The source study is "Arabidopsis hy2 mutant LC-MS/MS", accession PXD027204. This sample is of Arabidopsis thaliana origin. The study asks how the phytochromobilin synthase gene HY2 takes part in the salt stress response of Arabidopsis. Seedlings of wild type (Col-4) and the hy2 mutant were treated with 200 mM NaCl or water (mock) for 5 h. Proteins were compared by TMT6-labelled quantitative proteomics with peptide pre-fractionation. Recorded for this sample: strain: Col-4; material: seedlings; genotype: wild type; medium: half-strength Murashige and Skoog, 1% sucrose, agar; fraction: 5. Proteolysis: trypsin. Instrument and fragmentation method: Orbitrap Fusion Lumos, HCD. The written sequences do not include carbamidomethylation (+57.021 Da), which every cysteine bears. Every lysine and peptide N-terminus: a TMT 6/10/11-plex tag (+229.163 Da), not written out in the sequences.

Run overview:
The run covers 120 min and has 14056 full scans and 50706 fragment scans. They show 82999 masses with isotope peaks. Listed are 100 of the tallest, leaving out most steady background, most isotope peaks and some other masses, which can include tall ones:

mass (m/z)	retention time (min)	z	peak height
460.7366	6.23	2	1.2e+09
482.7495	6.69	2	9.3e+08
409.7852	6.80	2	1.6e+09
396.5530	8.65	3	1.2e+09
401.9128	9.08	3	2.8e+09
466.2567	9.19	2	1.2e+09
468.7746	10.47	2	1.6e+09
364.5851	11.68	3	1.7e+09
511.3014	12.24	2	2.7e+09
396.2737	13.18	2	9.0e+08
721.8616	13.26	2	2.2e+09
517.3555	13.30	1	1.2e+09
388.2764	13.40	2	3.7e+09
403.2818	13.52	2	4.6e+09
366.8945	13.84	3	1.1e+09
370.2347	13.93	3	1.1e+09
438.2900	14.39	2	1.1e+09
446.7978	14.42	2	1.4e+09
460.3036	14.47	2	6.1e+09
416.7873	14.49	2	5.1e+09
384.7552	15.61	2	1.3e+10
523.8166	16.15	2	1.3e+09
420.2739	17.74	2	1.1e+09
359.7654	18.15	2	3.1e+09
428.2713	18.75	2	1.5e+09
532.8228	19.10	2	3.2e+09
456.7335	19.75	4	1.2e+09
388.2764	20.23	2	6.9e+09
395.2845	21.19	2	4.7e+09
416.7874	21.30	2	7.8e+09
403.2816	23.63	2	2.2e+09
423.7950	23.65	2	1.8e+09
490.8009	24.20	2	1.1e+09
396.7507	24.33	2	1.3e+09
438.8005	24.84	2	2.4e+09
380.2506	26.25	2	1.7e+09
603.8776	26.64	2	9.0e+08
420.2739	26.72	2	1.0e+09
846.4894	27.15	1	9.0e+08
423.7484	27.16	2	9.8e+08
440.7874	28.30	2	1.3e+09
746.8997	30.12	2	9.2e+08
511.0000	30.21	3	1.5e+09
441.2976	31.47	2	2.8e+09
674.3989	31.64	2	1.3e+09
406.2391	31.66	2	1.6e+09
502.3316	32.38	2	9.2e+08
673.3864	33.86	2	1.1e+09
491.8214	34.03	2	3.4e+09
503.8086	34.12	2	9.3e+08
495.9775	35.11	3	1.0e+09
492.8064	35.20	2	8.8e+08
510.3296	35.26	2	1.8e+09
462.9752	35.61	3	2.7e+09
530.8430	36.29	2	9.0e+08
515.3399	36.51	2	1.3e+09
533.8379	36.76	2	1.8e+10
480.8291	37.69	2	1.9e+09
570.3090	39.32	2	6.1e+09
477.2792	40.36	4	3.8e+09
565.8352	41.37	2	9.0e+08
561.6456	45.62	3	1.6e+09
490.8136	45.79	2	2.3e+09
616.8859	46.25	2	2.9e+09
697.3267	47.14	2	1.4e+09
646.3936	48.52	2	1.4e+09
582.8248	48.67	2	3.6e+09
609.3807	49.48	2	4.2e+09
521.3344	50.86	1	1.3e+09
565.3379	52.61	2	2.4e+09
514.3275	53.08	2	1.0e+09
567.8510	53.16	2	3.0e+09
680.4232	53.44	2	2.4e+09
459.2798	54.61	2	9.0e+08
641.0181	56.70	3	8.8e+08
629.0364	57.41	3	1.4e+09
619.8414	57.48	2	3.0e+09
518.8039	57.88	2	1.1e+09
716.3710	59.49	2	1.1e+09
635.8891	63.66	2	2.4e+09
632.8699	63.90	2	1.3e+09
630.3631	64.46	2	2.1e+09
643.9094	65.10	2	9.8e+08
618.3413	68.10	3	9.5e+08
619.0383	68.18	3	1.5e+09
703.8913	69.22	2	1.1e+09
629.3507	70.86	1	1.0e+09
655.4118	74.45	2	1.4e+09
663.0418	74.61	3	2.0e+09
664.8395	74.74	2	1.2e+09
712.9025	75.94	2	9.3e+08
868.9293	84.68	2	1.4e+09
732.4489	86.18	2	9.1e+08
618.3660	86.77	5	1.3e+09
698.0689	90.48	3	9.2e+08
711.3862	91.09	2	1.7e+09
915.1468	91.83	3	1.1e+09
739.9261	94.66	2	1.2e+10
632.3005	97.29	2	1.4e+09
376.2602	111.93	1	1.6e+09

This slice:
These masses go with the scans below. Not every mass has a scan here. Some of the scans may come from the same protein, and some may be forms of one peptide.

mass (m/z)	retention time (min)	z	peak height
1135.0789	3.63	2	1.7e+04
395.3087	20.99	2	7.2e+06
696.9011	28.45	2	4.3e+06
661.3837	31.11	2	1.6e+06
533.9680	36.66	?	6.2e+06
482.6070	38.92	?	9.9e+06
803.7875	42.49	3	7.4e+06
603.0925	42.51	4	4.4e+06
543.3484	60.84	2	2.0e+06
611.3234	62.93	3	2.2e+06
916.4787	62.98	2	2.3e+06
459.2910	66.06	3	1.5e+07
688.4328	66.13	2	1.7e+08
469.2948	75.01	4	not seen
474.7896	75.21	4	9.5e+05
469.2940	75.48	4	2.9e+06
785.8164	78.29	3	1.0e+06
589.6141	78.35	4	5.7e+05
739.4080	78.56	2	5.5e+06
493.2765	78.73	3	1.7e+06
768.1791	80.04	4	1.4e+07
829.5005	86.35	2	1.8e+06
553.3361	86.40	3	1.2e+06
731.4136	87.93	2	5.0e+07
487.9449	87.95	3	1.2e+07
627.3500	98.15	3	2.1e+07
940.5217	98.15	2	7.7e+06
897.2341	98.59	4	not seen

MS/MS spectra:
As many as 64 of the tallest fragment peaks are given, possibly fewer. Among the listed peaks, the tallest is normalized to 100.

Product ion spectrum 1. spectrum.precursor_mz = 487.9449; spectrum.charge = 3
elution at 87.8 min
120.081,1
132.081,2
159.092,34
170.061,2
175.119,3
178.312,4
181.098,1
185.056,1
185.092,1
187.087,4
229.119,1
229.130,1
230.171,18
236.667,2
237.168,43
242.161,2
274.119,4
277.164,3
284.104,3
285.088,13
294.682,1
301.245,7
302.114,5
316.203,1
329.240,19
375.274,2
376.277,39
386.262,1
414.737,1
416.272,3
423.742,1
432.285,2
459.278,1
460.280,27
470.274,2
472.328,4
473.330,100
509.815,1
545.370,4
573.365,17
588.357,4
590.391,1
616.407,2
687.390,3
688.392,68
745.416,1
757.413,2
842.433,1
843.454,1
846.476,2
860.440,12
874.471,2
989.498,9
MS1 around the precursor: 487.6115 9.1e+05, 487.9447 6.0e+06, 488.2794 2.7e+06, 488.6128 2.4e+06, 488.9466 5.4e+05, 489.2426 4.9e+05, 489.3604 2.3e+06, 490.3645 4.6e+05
Interpreted peaks:
* 159.092 = imm. W
* 229.119 = internal LD
* 230.171 = cleaved tag
* 237.168 = y2^2
* 274.119 = internal DW-CO
* 294.682 = y3^2
* 301.245 = a1
* 302.114 = internal DW
* 329.240 = b1
* 376.277 = y1
* 432.285 = a2
* 460.280 = b2
* 473.330 = y2
* 545.370 = a3
* 573.365 = b3
* 588.357 = y3
* 688.392 = b4
* 757.413 = y4-NH3
* 846.476 = a5
* 874.471 = b5
* 989.498 = b6
Candidate: VMLDWDPK
Certainty: confident, 99%

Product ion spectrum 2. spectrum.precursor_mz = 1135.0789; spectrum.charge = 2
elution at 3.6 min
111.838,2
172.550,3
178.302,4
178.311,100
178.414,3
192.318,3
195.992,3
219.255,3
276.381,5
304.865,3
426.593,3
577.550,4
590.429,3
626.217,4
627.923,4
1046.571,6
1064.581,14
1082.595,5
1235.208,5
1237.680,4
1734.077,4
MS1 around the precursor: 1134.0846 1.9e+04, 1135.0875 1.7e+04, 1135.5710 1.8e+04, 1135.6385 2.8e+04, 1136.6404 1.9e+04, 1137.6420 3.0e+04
Interpreted peaks: no ion series assigned
Candidate: not identified

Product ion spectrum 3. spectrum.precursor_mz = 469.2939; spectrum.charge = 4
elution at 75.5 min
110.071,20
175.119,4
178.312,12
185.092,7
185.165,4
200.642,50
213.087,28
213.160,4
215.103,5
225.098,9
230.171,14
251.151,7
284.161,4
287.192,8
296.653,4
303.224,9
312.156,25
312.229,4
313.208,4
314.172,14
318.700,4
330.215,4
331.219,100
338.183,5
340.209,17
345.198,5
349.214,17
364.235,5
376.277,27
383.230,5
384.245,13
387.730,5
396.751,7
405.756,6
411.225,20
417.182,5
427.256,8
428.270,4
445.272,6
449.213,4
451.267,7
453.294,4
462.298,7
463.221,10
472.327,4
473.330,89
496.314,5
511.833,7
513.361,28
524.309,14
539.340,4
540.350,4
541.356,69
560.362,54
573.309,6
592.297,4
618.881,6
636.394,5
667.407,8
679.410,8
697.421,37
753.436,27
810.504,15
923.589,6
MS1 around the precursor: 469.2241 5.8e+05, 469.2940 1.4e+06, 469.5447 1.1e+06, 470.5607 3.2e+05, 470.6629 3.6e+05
Interpreted peaks:
* 110.071 = imm. H
* 185.092 = internal SP
* 185.165 = internal VI-CO
* 213.087 = internal PD
* 213.160 = internal VI
* 215.103 = internal DV
* 225.098 = internal HS
* 230.171 = cleaved tag
* 251.151 = internal IH
* 303.224 = a1
* 312.156 = internal PDV
* 312.229 = internal VVI
* 314.172 = internal DVV
* 331.219 = b1
* 338.183 = internal IHS
* 340.209 = y4-H2O^2
* 349.214 = y4^2
* 364.235 = internal IIH
* 376.277 = y1
* 396.751 = y5-H2O^2
* 405.756 = y5^2
* 411.225 = internal PDVV
* 427.256 = internal DVVI
* 428.270 = b2
* 445.272 = y10^3
* 451.267 = internal IIHS
* 453.294 = y6-H2O^2
* 462.298 = y6^2
* 473.330 = y2
* 511.833 = y7^2
* 513.361 = a3
* 524.309 = internal PDVVI
* 541.356 = b3
* 560.362 = y3
* 618.881 = y9^2
* 667.407 = y10^2
* 679.410 = y4-H2O
* 697.421 = y4
* 753.436 = b5
* 810.504 = y5
* 923.589 = y6
Candidate: TPLPDVVIIHSPK
Certainty: confident, 99%

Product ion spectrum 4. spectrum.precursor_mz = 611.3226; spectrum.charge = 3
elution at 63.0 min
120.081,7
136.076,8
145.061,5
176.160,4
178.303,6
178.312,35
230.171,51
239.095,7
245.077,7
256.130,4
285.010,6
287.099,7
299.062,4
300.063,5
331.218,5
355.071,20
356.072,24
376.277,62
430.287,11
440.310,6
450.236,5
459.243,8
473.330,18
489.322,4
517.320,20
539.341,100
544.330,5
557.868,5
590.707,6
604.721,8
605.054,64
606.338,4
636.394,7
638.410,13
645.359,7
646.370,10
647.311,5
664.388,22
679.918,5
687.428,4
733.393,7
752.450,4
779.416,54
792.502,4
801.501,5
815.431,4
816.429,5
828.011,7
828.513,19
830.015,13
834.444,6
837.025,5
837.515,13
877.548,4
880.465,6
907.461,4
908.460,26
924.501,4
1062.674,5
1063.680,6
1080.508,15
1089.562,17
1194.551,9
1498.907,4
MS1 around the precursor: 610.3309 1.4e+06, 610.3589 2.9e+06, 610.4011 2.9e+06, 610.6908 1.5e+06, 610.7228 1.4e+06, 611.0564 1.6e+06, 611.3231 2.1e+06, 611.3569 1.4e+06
Interpreted peaks:
* 120.081 = imm. F
* 136.076 = imm. Y
* 230.171 = cleaved tag
* 245.077 = internal DE
* 287.099 = internal N[+0.9840]GN
* 331.218 = b1
* 376.277 = y1
* 430.287 = b2
* 489.322 = a3
* 517.320 = b3
* 539.341 = y2
* 636.394 = a4
* 638.410 = y3
* 664.388 = b4
* 752.450 = y4
* 779.416 = b5
* 880.465 = a6
* 908.460 = b6
* 924.501 = y6
* 1080.508 = b8
* 1194.551 = b9
Candidate: TVSFDEN[+0.9840]GNVYK
Certainty: probable, 95%

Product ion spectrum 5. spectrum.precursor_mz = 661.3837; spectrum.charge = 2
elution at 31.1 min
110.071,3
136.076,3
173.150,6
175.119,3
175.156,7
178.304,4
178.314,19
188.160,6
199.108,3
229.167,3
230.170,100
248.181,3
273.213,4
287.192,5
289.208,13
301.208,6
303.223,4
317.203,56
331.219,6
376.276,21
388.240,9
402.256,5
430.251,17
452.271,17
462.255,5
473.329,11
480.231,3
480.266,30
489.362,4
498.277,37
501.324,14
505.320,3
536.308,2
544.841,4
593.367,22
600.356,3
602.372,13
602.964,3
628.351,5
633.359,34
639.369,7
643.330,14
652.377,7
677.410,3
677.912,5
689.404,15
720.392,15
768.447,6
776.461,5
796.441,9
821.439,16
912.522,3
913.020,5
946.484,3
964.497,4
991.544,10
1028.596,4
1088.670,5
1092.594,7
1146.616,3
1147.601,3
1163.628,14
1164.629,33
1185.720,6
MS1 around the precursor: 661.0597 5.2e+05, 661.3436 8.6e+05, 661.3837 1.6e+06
Interpreted peaks:
* 230.170 = cleaved tag
* 303.223 = a1
* 331.219 = b1
* 376.276 = y1
* 388.240 = b2
* 473.329 = a3
* 501.324 = b3
* 536.308 = y2
* 602.372 = b4
* 633.359 = y3
* 652.377 = prec-H2O^2
* 689.404 = b5
* 720.392 = y4
* 768.447 = b6-H2O
* 821.439 = y5
* 946.484 = b7
* 991.544 = y7
Candidate: TGITSPCK
Certainty: confident, 99%
Another precursor seems to contribute: AEPTPAPPKEEK (3+, m/z 661.06): b2 430.251, y2 505.320, b4 628.351, b6 796.441, y5 1088.670, y6 1185.720

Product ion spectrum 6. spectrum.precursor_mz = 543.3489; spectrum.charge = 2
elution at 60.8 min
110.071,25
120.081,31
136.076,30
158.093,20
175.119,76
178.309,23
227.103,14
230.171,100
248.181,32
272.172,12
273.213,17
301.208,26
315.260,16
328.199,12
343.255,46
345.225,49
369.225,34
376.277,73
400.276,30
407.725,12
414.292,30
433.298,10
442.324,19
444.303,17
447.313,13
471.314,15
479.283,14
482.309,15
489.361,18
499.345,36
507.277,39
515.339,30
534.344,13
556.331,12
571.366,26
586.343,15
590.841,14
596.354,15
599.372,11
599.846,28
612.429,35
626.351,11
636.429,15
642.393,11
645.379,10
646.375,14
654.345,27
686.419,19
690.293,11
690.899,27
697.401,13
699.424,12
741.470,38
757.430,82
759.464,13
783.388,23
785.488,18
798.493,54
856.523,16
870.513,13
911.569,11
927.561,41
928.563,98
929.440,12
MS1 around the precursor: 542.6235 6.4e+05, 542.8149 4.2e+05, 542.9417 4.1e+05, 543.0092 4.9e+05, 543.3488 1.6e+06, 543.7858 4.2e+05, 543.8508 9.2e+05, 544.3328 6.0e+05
Interpreted peaks:
* 158.093 = y1-NH3
* 175.119 = y1
* 230.171 = cleaved tag
* 273.213 = a1
* 301.208 = b1
* 328.199 = y3-NH3
* 345.225 = y3
* 400.276 = b2
* 499.345 = b3
* 534.344 = prec-H2O^2
* 612.429 = b4
* 686.419 = y6
* 741.470 = b5
* 785.488 = y7
* 798.493 = b6
Candidate: AVVLEGLR
Certainty: confident, 99%

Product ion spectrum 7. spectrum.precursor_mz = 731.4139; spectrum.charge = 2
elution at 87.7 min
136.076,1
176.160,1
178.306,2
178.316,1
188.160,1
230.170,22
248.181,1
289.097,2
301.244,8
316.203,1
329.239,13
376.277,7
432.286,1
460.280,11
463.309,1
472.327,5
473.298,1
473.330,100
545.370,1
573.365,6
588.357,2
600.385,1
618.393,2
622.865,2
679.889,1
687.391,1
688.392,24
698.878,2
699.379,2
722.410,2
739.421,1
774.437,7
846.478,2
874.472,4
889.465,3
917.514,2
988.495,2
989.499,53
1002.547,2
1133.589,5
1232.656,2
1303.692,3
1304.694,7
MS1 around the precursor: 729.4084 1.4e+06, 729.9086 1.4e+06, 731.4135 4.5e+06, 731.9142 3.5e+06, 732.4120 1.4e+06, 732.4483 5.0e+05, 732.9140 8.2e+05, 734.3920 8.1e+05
The same neutral mass as scan 1, in a different charge state and at about the same time. Recurring here: that scan's b2, b3, b4, b5, b6, y1, y2 and y3.
Interpreted peaks:
* 230.170 = cleaved tag
* 301.244 = a1
* 329.239 = b1
* 376.277 = y1
* 432.286 = a2
* 460.280 = b2
* 473.330 = y2
* 545.370 = a3
* 573.365 = b3
* 588.357 = y3
* 688.392 = b4
* 722.410 = prec-H2O^2
* 774.437 = y4
* 846.478 = a5
* 874.472 = b5
* 889.465 = y5
* 989.499 = b6
* 1002.547 = y6
* 1133.589 = y7
Candidate: VMLDWDPK
Certainty: confident, 99%

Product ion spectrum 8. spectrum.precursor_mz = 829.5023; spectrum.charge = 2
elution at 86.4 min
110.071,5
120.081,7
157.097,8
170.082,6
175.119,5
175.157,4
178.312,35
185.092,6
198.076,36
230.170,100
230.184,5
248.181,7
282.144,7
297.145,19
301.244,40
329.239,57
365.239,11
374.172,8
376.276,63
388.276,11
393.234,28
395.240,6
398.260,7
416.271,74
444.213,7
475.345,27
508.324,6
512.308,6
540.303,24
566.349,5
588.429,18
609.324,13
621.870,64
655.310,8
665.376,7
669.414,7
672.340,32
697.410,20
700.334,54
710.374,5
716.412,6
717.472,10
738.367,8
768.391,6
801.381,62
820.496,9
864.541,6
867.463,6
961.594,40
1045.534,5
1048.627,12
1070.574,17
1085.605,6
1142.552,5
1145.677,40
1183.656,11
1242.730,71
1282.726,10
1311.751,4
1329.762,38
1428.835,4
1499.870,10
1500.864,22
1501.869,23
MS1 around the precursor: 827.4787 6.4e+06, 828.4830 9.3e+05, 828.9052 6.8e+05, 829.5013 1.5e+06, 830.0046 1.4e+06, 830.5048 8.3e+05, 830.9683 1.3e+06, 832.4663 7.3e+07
Interpreted peaks:
* 120.081 = imm. F
* 157.097 = internal SP-CO
* 185.092 = internal SP
* 230.170 = cleaved tag
* 282.144 = internal SPP
* 301.244 = a1
* 329.239 = b1
* 374.172 = internal PFE
* 376.276 = y1
* 388.276 = a2
* 398.260 = b2-H2O
* 416.271 = b2
* 475.345 = y2
* 588.429 = y3
* 621.870 = y9^2
* 655.310 = internal PPSPFE
* 669.414 = a5
* 697.410 = b5
* 717.472 = y4
* 820.496 = prec-H2O^2
* 864.541 = y5
* 961.594 = y6
* 1048.627 = y7
* 1070.574 = b8
* 1145.677 = y8
* 1183.656 = b9
* 1242.730 = y9
* 1282.726 = b10
* 1311.751 = y10-H2O
* 1329.762 = y10
Candidate: VSPPSPFEIVK
Certainty: confident, 99%

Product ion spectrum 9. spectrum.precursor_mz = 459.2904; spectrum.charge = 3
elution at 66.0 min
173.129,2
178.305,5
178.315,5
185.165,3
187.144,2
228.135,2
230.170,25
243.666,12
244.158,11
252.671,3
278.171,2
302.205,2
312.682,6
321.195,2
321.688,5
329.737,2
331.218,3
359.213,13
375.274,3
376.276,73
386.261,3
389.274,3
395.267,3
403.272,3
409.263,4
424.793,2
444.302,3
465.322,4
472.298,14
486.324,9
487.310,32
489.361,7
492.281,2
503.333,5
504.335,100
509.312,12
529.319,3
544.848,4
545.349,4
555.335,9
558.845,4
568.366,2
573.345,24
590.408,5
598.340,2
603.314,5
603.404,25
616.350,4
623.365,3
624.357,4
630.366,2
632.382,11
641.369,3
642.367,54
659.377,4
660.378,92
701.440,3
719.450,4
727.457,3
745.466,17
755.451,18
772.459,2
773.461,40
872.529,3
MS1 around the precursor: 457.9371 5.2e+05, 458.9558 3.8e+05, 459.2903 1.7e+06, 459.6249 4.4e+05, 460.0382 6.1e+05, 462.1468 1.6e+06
Interpreted peaks:
* 228.135 = internal VQ
* 230.170 = cleaved tag
* 244.158 = y2-NH3^2
* 252.671 = y2^2
* 302.205 = y3^2
* 331.218 = a1
* 359.213 = b1
* 376.276 = y1
* 444.302 = a2
* 472.298 = b2
* 486.324 = y2-H2O
* 487.310 = y2-NH3
* 504.335 = y2
* 545.349 = a3
* 555.335 = b3-H2O
* 573.345 = b3
* 603.404 = y3
* 632.382 = a4
* 642.367 = b4-H2O
* 660.378 = b4
* 745.466 = a5
* 755.451 = b5-H2O
* 773.461 = b5
* 872.529 = b6
Candidate: ELTSLVQK
Certainty: confident, 99%

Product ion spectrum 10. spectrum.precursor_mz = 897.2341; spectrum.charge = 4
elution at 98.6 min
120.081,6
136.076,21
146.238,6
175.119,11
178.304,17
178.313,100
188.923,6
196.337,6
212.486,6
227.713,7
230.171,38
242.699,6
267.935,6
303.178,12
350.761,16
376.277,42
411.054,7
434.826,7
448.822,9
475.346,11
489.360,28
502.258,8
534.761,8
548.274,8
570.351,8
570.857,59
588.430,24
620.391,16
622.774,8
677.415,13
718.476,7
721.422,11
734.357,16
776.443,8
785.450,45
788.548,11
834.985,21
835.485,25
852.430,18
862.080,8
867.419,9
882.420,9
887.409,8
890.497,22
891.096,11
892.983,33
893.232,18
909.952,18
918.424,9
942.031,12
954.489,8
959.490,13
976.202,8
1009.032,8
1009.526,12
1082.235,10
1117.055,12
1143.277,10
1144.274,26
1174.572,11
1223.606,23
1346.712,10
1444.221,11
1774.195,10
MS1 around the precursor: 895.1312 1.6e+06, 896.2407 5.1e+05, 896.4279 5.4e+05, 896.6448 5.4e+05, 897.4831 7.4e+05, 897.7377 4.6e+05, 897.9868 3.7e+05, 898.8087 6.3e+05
Interpreted peaks:
* 175.119 = y1
* 230.171 = cleaved tag
* 303.178 = y2
* 350.761 = b2^2
* 448.822 = b4^2
* 570.857 = b6^2
* 620.391 = b7^2
* 677.415 = b8^2
* 776.443 = b10-H2O^2
* 785.450 = b10^2
* 834.985 = b11^2
* 835.485 = b11^2 iso1
* 852.430 = y12^2
* 892.983 = prec-NH3^4
* 893.232 = prec-NH3^4 iso1
* 909.952 = y13^2
* 918.424 = y7
* 942.031 = b13^2
* 959.490 = y14^2
* 976.202 = b20^3
* 1009.032 = y15^2
* 1009.526 = y15^2 iso1
* 1117.055 = y17^2
* 1223.606 = y19^2
* 1346.712 = y9
Candidate: LKPVEDVNSEVVDEVEKAEEVEEQR
Certainty: confident, 99%

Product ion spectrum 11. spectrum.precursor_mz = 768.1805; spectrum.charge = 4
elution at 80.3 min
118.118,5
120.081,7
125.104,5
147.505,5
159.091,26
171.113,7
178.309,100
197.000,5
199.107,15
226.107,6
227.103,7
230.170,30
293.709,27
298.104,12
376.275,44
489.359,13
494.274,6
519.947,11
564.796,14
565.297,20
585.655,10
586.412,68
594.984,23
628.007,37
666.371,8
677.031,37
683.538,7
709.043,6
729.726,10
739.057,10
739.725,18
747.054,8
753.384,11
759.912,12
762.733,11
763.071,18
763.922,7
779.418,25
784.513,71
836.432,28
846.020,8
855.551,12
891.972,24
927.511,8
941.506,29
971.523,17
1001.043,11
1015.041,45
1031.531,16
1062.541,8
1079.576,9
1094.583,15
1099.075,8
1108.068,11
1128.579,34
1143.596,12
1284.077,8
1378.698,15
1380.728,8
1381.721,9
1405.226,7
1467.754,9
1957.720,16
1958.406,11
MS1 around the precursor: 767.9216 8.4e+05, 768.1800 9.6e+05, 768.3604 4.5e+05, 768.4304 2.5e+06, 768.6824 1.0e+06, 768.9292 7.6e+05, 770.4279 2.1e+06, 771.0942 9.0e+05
Interpreted peaks:
* 120.081 = imm. F
* 159.091 = imm. W
* 171.113 = internal PT-CO
* 199.107 = internal PT
* 227.103 = internal EP
* 230.170 = cleaved tag
* 293.709 = y3^2
* 376.275 = y1
* 489.359 = y2
* 519.947 = b9^3
* 586.412 = y3
* 594.984 = b11^3
* 628.007 = b12^3
* 666.371 = b7^2
* 677.031 = b13^3
* 739.057 = b14^3
* 762.733 = b15^3
* 763.071 = b15^3 iso1
* 763.922 = prec-NH3^4
* 779.418 = b9^2
* 784.513 = y5
* 855.551 = y6
* 891.972 = b11^2
* 941.506 = b12^2
* 1015.041 = b13^2
* 1099.075 = b14-H2O^2
* 1143.596 = b15^2
Candidate: REDSQKEPEPQVFWAPTPLK
Certainty: confident, 99%

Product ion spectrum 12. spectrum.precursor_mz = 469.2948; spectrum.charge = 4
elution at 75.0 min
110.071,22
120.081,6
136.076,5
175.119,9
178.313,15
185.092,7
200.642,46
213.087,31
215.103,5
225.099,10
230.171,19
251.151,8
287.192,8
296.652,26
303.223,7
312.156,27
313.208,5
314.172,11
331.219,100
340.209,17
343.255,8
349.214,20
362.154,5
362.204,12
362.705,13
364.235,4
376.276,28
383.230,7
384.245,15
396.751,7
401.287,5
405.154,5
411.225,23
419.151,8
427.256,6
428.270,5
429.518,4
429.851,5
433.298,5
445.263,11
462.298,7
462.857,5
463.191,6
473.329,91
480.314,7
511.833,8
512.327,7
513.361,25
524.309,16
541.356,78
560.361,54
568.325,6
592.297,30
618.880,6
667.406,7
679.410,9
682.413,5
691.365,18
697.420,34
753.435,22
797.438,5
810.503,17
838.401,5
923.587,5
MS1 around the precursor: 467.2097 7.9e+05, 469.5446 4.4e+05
The same precursor as scan 3. Shared peaks include that scan's y4, y4^2, y5, y6, y6^2, y7^2, y9^2 and y10^2.
Interpreted peaks:
* 110.071 = imm. H
* 185.092 = internal SP
* 213.087 = internal PD
* 215.103 = internal DV
* 225.099 = internal HS
* 230.171 = cleaved tag
* 251.151 = internal IH
* 303.223 = a1
* 312.156 = internal PDV
* 314.172 = internal DVV
* 331.219 = b1
* 340.209 = y4-H2O^2
* 349.214 = y4^2
* 364.235 = internal IIH
* 376.276 = y1
* 396.751 = y5-H2O^2
* 411.225 = internal PDVV
* 427.256 = internal DVVI
* 428.270 = b2
* 462.298 = y6^2
* 473.329 = y2
* 511.833 = y7^2
* 513.361 = a3
* 524.309 = internal PDVVI
* 541.356 = b3
* 560.361 = y3
* 618.880 = y9^2
* 667.406 = y10^2
* 679.410 = y4-H2O
* 697.420 = y4
* 753.435 = b5
* 810.503 = y5
* 923.587 = y6
Candidate: TPLPDVVIIHSPK
Certainty: confident, 99%

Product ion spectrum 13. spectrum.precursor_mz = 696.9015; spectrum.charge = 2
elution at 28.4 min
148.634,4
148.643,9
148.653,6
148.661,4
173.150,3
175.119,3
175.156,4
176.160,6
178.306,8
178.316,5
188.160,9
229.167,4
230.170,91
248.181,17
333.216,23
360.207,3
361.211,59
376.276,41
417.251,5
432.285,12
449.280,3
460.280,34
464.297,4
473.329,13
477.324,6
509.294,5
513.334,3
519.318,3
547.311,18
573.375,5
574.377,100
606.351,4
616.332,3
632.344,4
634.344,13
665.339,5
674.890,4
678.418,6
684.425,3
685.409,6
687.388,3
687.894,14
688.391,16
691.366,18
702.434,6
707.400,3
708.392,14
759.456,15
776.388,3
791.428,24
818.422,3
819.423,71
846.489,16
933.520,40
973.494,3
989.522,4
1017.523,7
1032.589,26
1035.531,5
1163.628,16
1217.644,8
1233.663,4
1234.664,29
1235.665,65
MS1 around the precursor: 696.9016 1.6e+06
Interpreted peaks:
* 230.170 = cleaved tag
* 333.216 = a1
* 361.211 = b1
* 376.276 = y1
* 432.285 = a2
* 460.280 = b2
* 477.324 = y2
* 519.318 = a3
* 547.311 = b3
* 574.377 = y3
* 606.351 = a4
* 616.332 = b4-H2O
* 634.344 = b4
* 684.425 = y4-H2O
* 685.409 = y4-NH3
* 687.894 = prec-H2O^2
* 688.391 = prec-NH3^2
* 691.366 = b5
* 702.434 = y4
* 759.456 = y5
* 791.428 = a6
* 819.423 = b6
* 846.489 = y6
* 933.520 = y7
* 1017.523 = b8
* 1032.589 = y8
Candidate: MVSSGQPTK
Certainty: confident, 99%

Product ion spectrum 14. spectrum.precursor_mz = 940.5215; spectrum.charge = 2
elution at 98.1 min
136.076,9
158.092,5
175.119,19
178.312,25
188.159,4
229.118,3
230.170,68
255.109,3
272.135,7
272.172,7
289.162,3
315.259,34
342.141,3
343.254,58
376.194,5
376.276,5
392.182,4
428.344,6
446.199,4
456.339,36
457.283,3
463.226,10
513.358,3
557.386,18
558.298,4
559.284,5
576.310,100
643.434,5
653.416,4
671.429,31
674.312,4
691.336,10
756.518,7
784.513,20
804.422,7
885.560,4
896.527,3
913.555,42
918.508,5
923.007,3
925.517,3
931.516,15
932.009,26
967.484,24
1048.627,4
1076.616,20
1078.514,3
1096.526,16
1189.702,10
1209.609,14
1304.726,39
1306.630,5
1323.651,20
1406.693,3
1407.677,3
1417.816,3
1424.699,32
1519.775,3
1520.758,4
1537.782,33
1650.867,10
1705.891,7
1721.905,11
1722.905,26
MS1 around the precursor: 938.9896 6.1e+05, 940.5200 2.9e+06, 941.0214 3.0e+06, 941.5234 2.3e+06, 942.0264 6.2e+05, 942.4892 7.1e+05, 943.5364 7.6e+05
Interpreted peaks:
* 136.076 = imm. Y
* 158.092 = y1-NH3
* 175.119 = y1
* 229.118 = internal LD
* 230.170 = cleaved tag
* 272.135 = y2-NH3
* 289.162 = y2
* 315.259 = a1
* 343.254 = b1
* 376.194 = y3
* 392.182 = internal YLD
* 428.344 = a2
* 446.199 = y4-NH3
* 456.339 = b2
* 463.226 = y4
* 557.386 = b3
* 558.298 = y5-H2O
* 559.284 = y5-NH3
* 576.310 = y5
* 643.434 = a4
* 653.416 = b4-H2O
* 671.429 = b4
* 674.312 = y6-NH3
* 691.336 = y6
* 756.518 = a5
* 784.513 = b5
* 804.422 = y7
* 885.560 = a6
* 896.527 = b6-NH3
* 913.555 = b6
* 931.516 = prec-H2O^2
* 932.009 = prec-NH3^2
* 967.484 = y8
* 1048.627 = a7
* 1076.616 = b7
* 1078.514 = y9-H2O
* 1096.526 = y9
* 1189.702 = b8
* 1209.609 = y10
* 1304.726 = b9
* 1306.630 = y11-NH3
* 1323.651 = y11
* 1406.693 = y12-H2O
* 1407.677 = y12-NH3
* 1417.816 = b10
* 1424.699 = y12
* 1519.775 = y13-H2O
* 1520.758 = y13-NH3
* 1537.782 = y13
Candidate: LLTNLEYLDLSSNR
Certainty: confident, 99%

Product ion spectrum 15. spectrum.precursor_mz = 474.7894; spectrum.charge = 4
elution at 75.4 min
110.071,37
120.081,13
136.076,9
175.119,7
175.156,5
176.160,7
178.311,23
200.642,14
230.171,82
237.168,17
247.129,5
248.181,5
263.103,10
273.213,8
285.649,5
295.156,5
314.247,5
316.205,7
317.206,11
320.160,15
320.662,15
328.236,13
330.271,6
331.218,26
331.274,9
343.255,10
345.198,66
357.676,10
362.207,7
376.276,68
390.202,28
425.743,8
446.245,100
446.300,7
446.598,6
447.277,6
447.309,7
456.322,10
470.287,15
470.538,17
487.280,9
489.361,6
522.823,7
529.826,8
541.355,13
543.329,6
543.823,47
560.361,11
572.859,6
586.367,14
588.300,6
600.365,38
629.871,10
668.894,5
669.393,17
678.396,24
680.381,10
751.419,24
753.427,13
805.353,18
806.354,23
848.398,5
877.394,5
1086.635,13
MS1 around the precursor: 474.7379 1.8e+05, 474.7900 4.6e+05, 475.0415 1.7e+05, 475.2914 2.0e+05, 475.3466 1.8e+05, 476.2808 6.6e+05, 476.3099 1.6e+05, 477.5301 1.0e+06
Interpreted peaks: no ion series assigned
Candidate: unassigned

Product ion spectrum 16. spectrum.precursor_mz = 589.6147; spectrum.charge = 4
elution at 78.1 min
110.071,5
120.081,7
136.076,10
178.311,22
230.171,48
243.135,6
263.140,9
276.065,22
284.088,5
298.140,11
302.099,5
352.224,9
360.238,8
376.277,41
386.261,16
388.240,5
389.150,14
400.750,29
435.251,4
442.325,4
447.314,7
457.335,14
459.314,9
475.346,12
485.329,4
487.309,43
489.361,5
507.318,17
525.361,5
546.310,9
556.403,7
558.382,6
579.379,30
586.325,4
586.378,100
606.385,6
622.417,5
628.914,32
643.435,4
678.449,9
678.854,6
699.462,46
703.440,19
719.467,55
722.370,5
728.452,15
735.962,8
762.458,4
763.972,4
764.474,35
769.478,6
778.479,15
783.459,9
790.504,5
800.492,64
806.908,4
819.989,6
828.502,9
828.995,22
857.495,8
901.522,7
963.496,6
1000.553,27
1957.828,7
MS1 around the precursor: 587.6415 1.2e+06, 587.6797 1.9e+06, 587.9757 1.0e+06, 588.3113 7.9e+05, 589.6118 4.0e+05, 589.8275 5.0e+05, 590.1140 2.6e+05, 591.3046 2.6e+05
Interpreted peaks:
* 230.171 = cleaved tag
* 243.135 = internal IE
* 284.088 = internal EGD-H2O
* 302.099 = internal EGD
* 352.224 = y4^2
* 376.277 = y1
* 388.240 = b2
* 400.750 = y5^2
* 457.335 = internal VK
* 459.314 = a3
* 487.309 = b3
* 507.318 = y2
* 556.403 = internal VVK
* 558.382 = a4
* 579.379 = y6^2
* 586.378 = b4
* 606.385 = y3
* 628.914 = y7^2
* 678.449 = y8^2
* 699.462 = b5
* 703.440 = y4
* 735.962 = y9^2
* 764.474 = y10^2
* 769.478 = b11-H2O^2
* 778.479 = b11^2
* 783.459 = y5-NH3
* 800.492 = y5
* 819.989 = y11-H2O^2
* 828.502 = b6
* 828.995 = y11^2
* 1000.553 = b8
Candidate: TGVVIEGDVVKPPVMK
Certainty: confident, 99%

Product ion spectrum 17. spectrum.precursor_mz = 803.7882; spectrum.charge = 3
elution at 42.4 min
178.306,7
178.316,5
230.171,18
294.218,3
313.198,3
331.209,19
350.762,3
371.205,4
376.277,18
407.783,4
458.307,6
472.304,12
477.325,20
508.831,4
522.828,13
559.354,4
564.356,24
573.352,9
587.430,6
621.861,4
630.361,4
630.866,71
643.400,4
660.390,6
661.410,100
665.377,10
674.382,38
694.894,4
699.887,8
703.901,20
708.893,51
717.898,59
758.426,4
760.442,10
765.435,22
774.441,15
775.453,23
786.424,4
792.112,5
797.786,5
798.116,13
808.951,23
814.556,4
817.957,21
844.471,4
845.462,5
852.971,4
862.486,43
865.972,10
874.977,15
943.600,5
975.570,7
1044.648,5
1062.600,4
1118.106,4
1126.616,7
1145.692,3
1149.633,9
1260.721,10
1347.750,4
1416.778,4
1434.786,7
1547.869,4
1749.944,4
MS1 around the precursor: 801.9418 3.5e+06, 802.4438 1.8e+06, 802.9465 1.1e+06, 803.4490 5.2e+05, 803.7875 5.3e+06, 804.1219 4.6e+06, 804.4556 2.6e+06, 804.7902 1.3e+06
Interpreted peaks:
* 230.171 = cleaved tag
* 294.218 = b1^2
* 331.209 = y4^2
* 350.762 = b2^2
* 376.277 = y1
* 407.783 = b3^2
* 472.304 = b4^2
* 477.325 = y2
* 522.828 = b5^2
* 564.356 = y3
* 573.352 = b6^2
* 587.430 = b1
* 621.861 = b7-H2O^2
* 630.866 = b7^2
* 643.400 = y4-H2O
* 661.410 = y4
* 665.377 = b8-H2O^2
* 674.382 = b8^2
* 708.893 = b9-H2O^2
* 717.898 = b9^2
* 758.426 = y5-NH3
* 765.435 = b10-H2O^2
* 774.441 = b10^2
* 775.453 = y5
* 797.786 = prec-H2O^3
* 798.116 = prec-NH3^3
* 808.951 = b11-H2O^2
* 814.556 = b3
* 817.957 = b11^2
* 844.471 = y6-H2O
* 845.462 = y6-NH3
* 862.486 = y6
* 865.972 = b12-H2O^2
* 874.977 = b12^2
* 943.600 = b4
* 975.570 = y7
* 1044.648 = b5
* 1062.600 = y8
* 1145.692 = b6
* 1149.633 = y9
* 1260.721 = b7
* 1347.750 = b8
* 1416.778 = b9-H2O
* 1434.786 = b9
* 1547.869 = b10
Candidate: KLNETTDSSISNPSTK
Certainty: confident, 99%

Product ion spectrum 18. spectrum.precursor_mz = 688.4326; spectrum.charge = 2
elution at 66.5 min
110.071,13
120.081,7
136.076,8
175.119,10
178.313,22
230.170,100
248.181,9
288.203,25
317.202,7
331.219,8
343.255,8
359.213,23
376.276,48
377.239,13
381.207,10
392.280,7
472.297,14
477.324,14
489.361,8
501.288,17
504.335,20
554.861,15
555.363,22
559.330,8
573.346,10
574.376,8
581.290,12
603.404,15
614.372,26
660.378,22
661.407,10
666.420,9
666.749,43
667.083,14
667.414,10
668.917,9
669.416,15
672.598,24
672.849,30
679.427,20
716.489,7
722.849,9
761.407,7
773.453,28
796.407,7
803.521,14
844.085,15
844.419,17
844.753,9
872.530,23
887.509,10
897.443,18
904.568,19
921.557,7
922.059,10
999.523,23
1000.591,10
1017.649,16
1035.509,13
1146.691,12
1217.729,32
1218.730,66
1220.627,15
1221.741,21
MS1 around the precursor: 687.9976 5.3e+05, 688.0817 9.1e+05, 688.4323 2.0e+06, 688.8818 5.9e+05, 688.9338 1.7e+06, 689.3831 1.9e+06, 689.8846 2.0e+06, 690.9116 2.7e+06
The same neutral mass as scan 9, in a different charge state. The peaks in common include that scan's b1, b2, b3, b4, b6, y1, y2 and y3.
Interpreted peaks:
* 230.170 = cleaved tag
* 331.219 = a1
* 359.213 = b1
* 376.276 = y1
* 472.297 = b2
* 504.335 = y2
* 573.346 = b3
* 603.404 = y3
* 660.378 = b4
* 679.427 = prec-H2O^2
* 716.489 = y4
* 803.521 = y5
* 872.530 = b6
* 904.568 = y6
* 1000.591 = b7
* 1017.649 = y7
Candidate: ELTSLVQK
Certainty: confident, 99%

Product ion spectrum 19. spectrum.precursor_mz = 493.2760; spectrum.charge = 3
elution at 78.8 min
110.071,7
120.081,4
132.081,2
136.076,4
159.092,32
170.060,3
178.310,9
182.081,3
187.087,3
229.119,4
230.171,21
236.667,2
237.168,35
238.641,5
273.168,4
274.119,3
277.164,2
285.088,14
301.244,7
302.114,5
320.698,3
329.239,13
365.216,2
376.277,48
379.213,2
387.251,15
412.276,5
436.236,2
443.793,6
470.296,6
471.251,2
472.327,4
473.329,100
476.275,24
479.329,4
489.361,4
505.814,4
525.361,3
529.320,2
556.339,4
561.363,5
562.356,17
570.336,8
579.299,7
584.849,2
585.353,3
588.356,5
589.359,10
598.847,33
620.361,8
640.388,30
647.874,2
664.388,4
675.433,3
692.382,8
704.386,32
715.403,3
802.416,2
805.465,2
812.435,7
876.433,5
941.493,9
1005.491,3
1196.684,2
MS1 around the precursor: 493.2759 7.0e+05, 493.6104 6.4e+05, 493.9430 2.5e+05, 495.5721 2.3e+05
Relative to scan 7, the neutral mass is about 15.99 Da heavier. Recurring here: that scan's b1, y1, y2 and y3. Moved by the same mass: that scan's b2 to 476.275, b3 to 589.359, b4 to 704.386, b6 to 1005.491.
Interpreted peaks:
* 159.092 = imm. W
* 229.119 = internal LD
* 230.171 = cleaved tag
* 237.168 = y2^2
* 274.119 = internal DW-CO
* 301.244 = a1
* 302.114 = internal DW
* 329.239 = b1
* 376.277 = y1
* 379.213 = y4-NH3^2
* 412.276 = b2-CH4SO
* 473.329 = y2
* 476.275 = b2
* 525.361 = b3-CH4SO
* 561.363 = a3
* 588.356 = y3
* 589.359 = b3
* 640.388 = b4-CH4SO
* 704.386 = b4
* 941.493 = b6-CH4SO
* 1005.491 = b6
Candidate: VM[+15.9949]LDWDPK
Certainty: confident, 99%

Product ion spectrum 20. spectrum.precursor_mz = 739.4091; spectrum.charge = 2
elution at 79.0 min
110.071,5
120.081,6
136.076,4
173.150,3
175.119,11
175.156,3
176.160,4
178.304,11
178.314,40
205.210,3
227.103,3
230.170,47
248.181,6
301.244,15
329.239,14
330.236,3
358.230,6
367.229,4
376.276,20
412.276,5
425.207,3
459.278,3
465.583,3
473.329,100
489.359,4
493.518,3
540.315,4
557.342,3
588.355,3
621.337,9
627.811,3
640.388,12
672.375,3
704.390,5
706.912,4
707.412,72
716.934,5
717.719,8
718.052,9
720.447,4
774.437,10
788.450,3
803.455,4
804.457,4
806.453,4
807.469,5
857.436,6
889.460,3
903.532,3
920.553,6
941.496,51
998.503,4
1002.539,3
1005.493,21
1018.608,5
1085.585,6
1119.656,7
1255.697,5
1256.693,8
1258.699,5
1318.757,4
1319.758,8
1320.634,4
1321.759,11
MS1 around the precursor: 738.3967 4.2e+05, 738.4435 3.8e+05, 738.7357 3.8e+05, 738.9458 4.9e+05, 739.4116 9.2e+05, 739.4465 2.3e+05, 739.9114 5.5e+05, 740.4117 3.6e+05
Same neutral mass as scan 19, at another charge and at about the same time. The peaks in common include that scan's b1, b4, b6, y1, y2 and y3.
Interpreted peaks:
* 230.170 = cleaved tag
* 301.244 = a1
* 329.239 = b1
* 376.276 = y1
* 412.276 = b2-CH4SO
* 473.329 = y2
* 588.355 = y3
* 640.388 = b4-CH4SO
* 704.390 = b4
* 707.412 = prec-CH4SO^2
* 774.437 = y4
* 889.460 = y5
* 941.496 = b6-CH4SO
* 1002.539 = y6
* 1005.493 = b6
* 1085.585 = y7-CH4SO
Candidate: VM[+15.9949]LDWDPK
Certainty: confident, 99%

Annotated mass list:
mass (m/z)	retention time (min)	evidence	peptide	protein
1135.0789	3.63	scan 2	unknown	-
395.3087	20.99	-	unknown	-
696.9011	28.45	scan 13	MVSSGQPTK	RPS3B (or a close relative)
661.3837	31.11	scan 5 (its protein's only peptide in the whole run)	TGITSPCK	L-ascorbate peroxidase (A0A7G2F2J7) (rests on one peptide)
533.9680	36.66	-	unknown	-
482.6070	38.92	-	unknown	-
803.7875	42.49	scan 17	KLNETTDSSISNPSTK	MIK2
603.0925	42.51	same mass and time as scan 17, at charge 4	KLNETTDSSISNPSTK	MIK2
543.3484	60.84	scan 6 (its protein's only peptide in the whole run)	AVVLEGLR	CYP89A2 (rests on one peptide)
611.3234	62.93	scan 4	TVSFDEN[+0.9840]GNVYK	BAG1
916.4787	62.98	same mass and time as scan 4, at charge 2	TVSFDEN[+0.9840]GNVYK	BAG1
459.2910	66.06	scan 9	ELTSLVQK	RPS3B (or a close relative)
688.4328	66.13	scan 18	ELTSLVQK	RPS3B (or a close relative)
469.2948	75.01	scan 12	TPLPDVVIIHSPK	RPS3B
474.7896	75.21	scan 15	unknown	-
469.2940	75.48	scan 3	TPLPDVVIIHSPK	RPS3B
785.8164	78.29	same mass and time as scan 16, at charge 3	TGVVIEGDVVKPPVMK	BAG1
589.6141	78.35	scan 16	TGVVIEGDVVKPPVMK	BAG1
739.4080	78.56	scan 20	VM[+15.9949]LDWDPK	RPS3B
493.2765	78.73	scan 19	VM[+15.9949]LDWDPK	RPS3B
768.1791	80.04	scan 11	REDSQKEPEPQVFWAPTPLK	F4D11.190
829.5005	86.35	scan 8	VSPPSPFEIVK	F4D11.190
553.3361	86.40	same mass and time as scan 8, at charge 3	VSPPSPFEIVK	F4D11.190
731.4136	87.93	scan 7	VMLDWDPK	RPS3B
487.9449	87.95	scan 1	VMLDWDPK	RPS3B
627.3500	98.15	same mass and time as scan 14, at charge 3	LLTNLEYLDLSSNR	MIK2
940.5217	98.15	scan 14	LLTNLEYLDLSSNR	MIK2
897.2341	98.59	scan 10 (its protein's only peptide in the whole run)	LKPVEDVNSEVVDEVEKAEEVEEQR	RH16 (rests on one peptide)

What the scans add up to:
- Scans 1, 3, 7, 9, 12, 13, 18, 19 and 20: 4 peptides of Small ribosomal subunit protein uS3y (RPS3B, Q9M339). These scans cover residues 68-75, 157-165, 188-195 and 202-214 of its 249 residues. 2 of the peptides could also come from a close relative.
- Scans 4 and 16: 2 peptides of BAG family molecular chaperone regulator 8, chloroplastic (BAG1, Q9LIB3). These scans cover residues 289-304 and 442-453 of its 551 residues.
- Scans 8 and 11: 2 peptides of Uncharacterized protein AT4g32610 (F4D11.190, O65538). These scans cover residues 45-64 and 390-400 of its 557 residues.
- Scans 14 and 17: 2 peptides of MDIS1-interacting receptor like kinase 2 (MIK2, Q8VZG8). These scans cover residues 548-561 and 803-818 of its 1045 residues.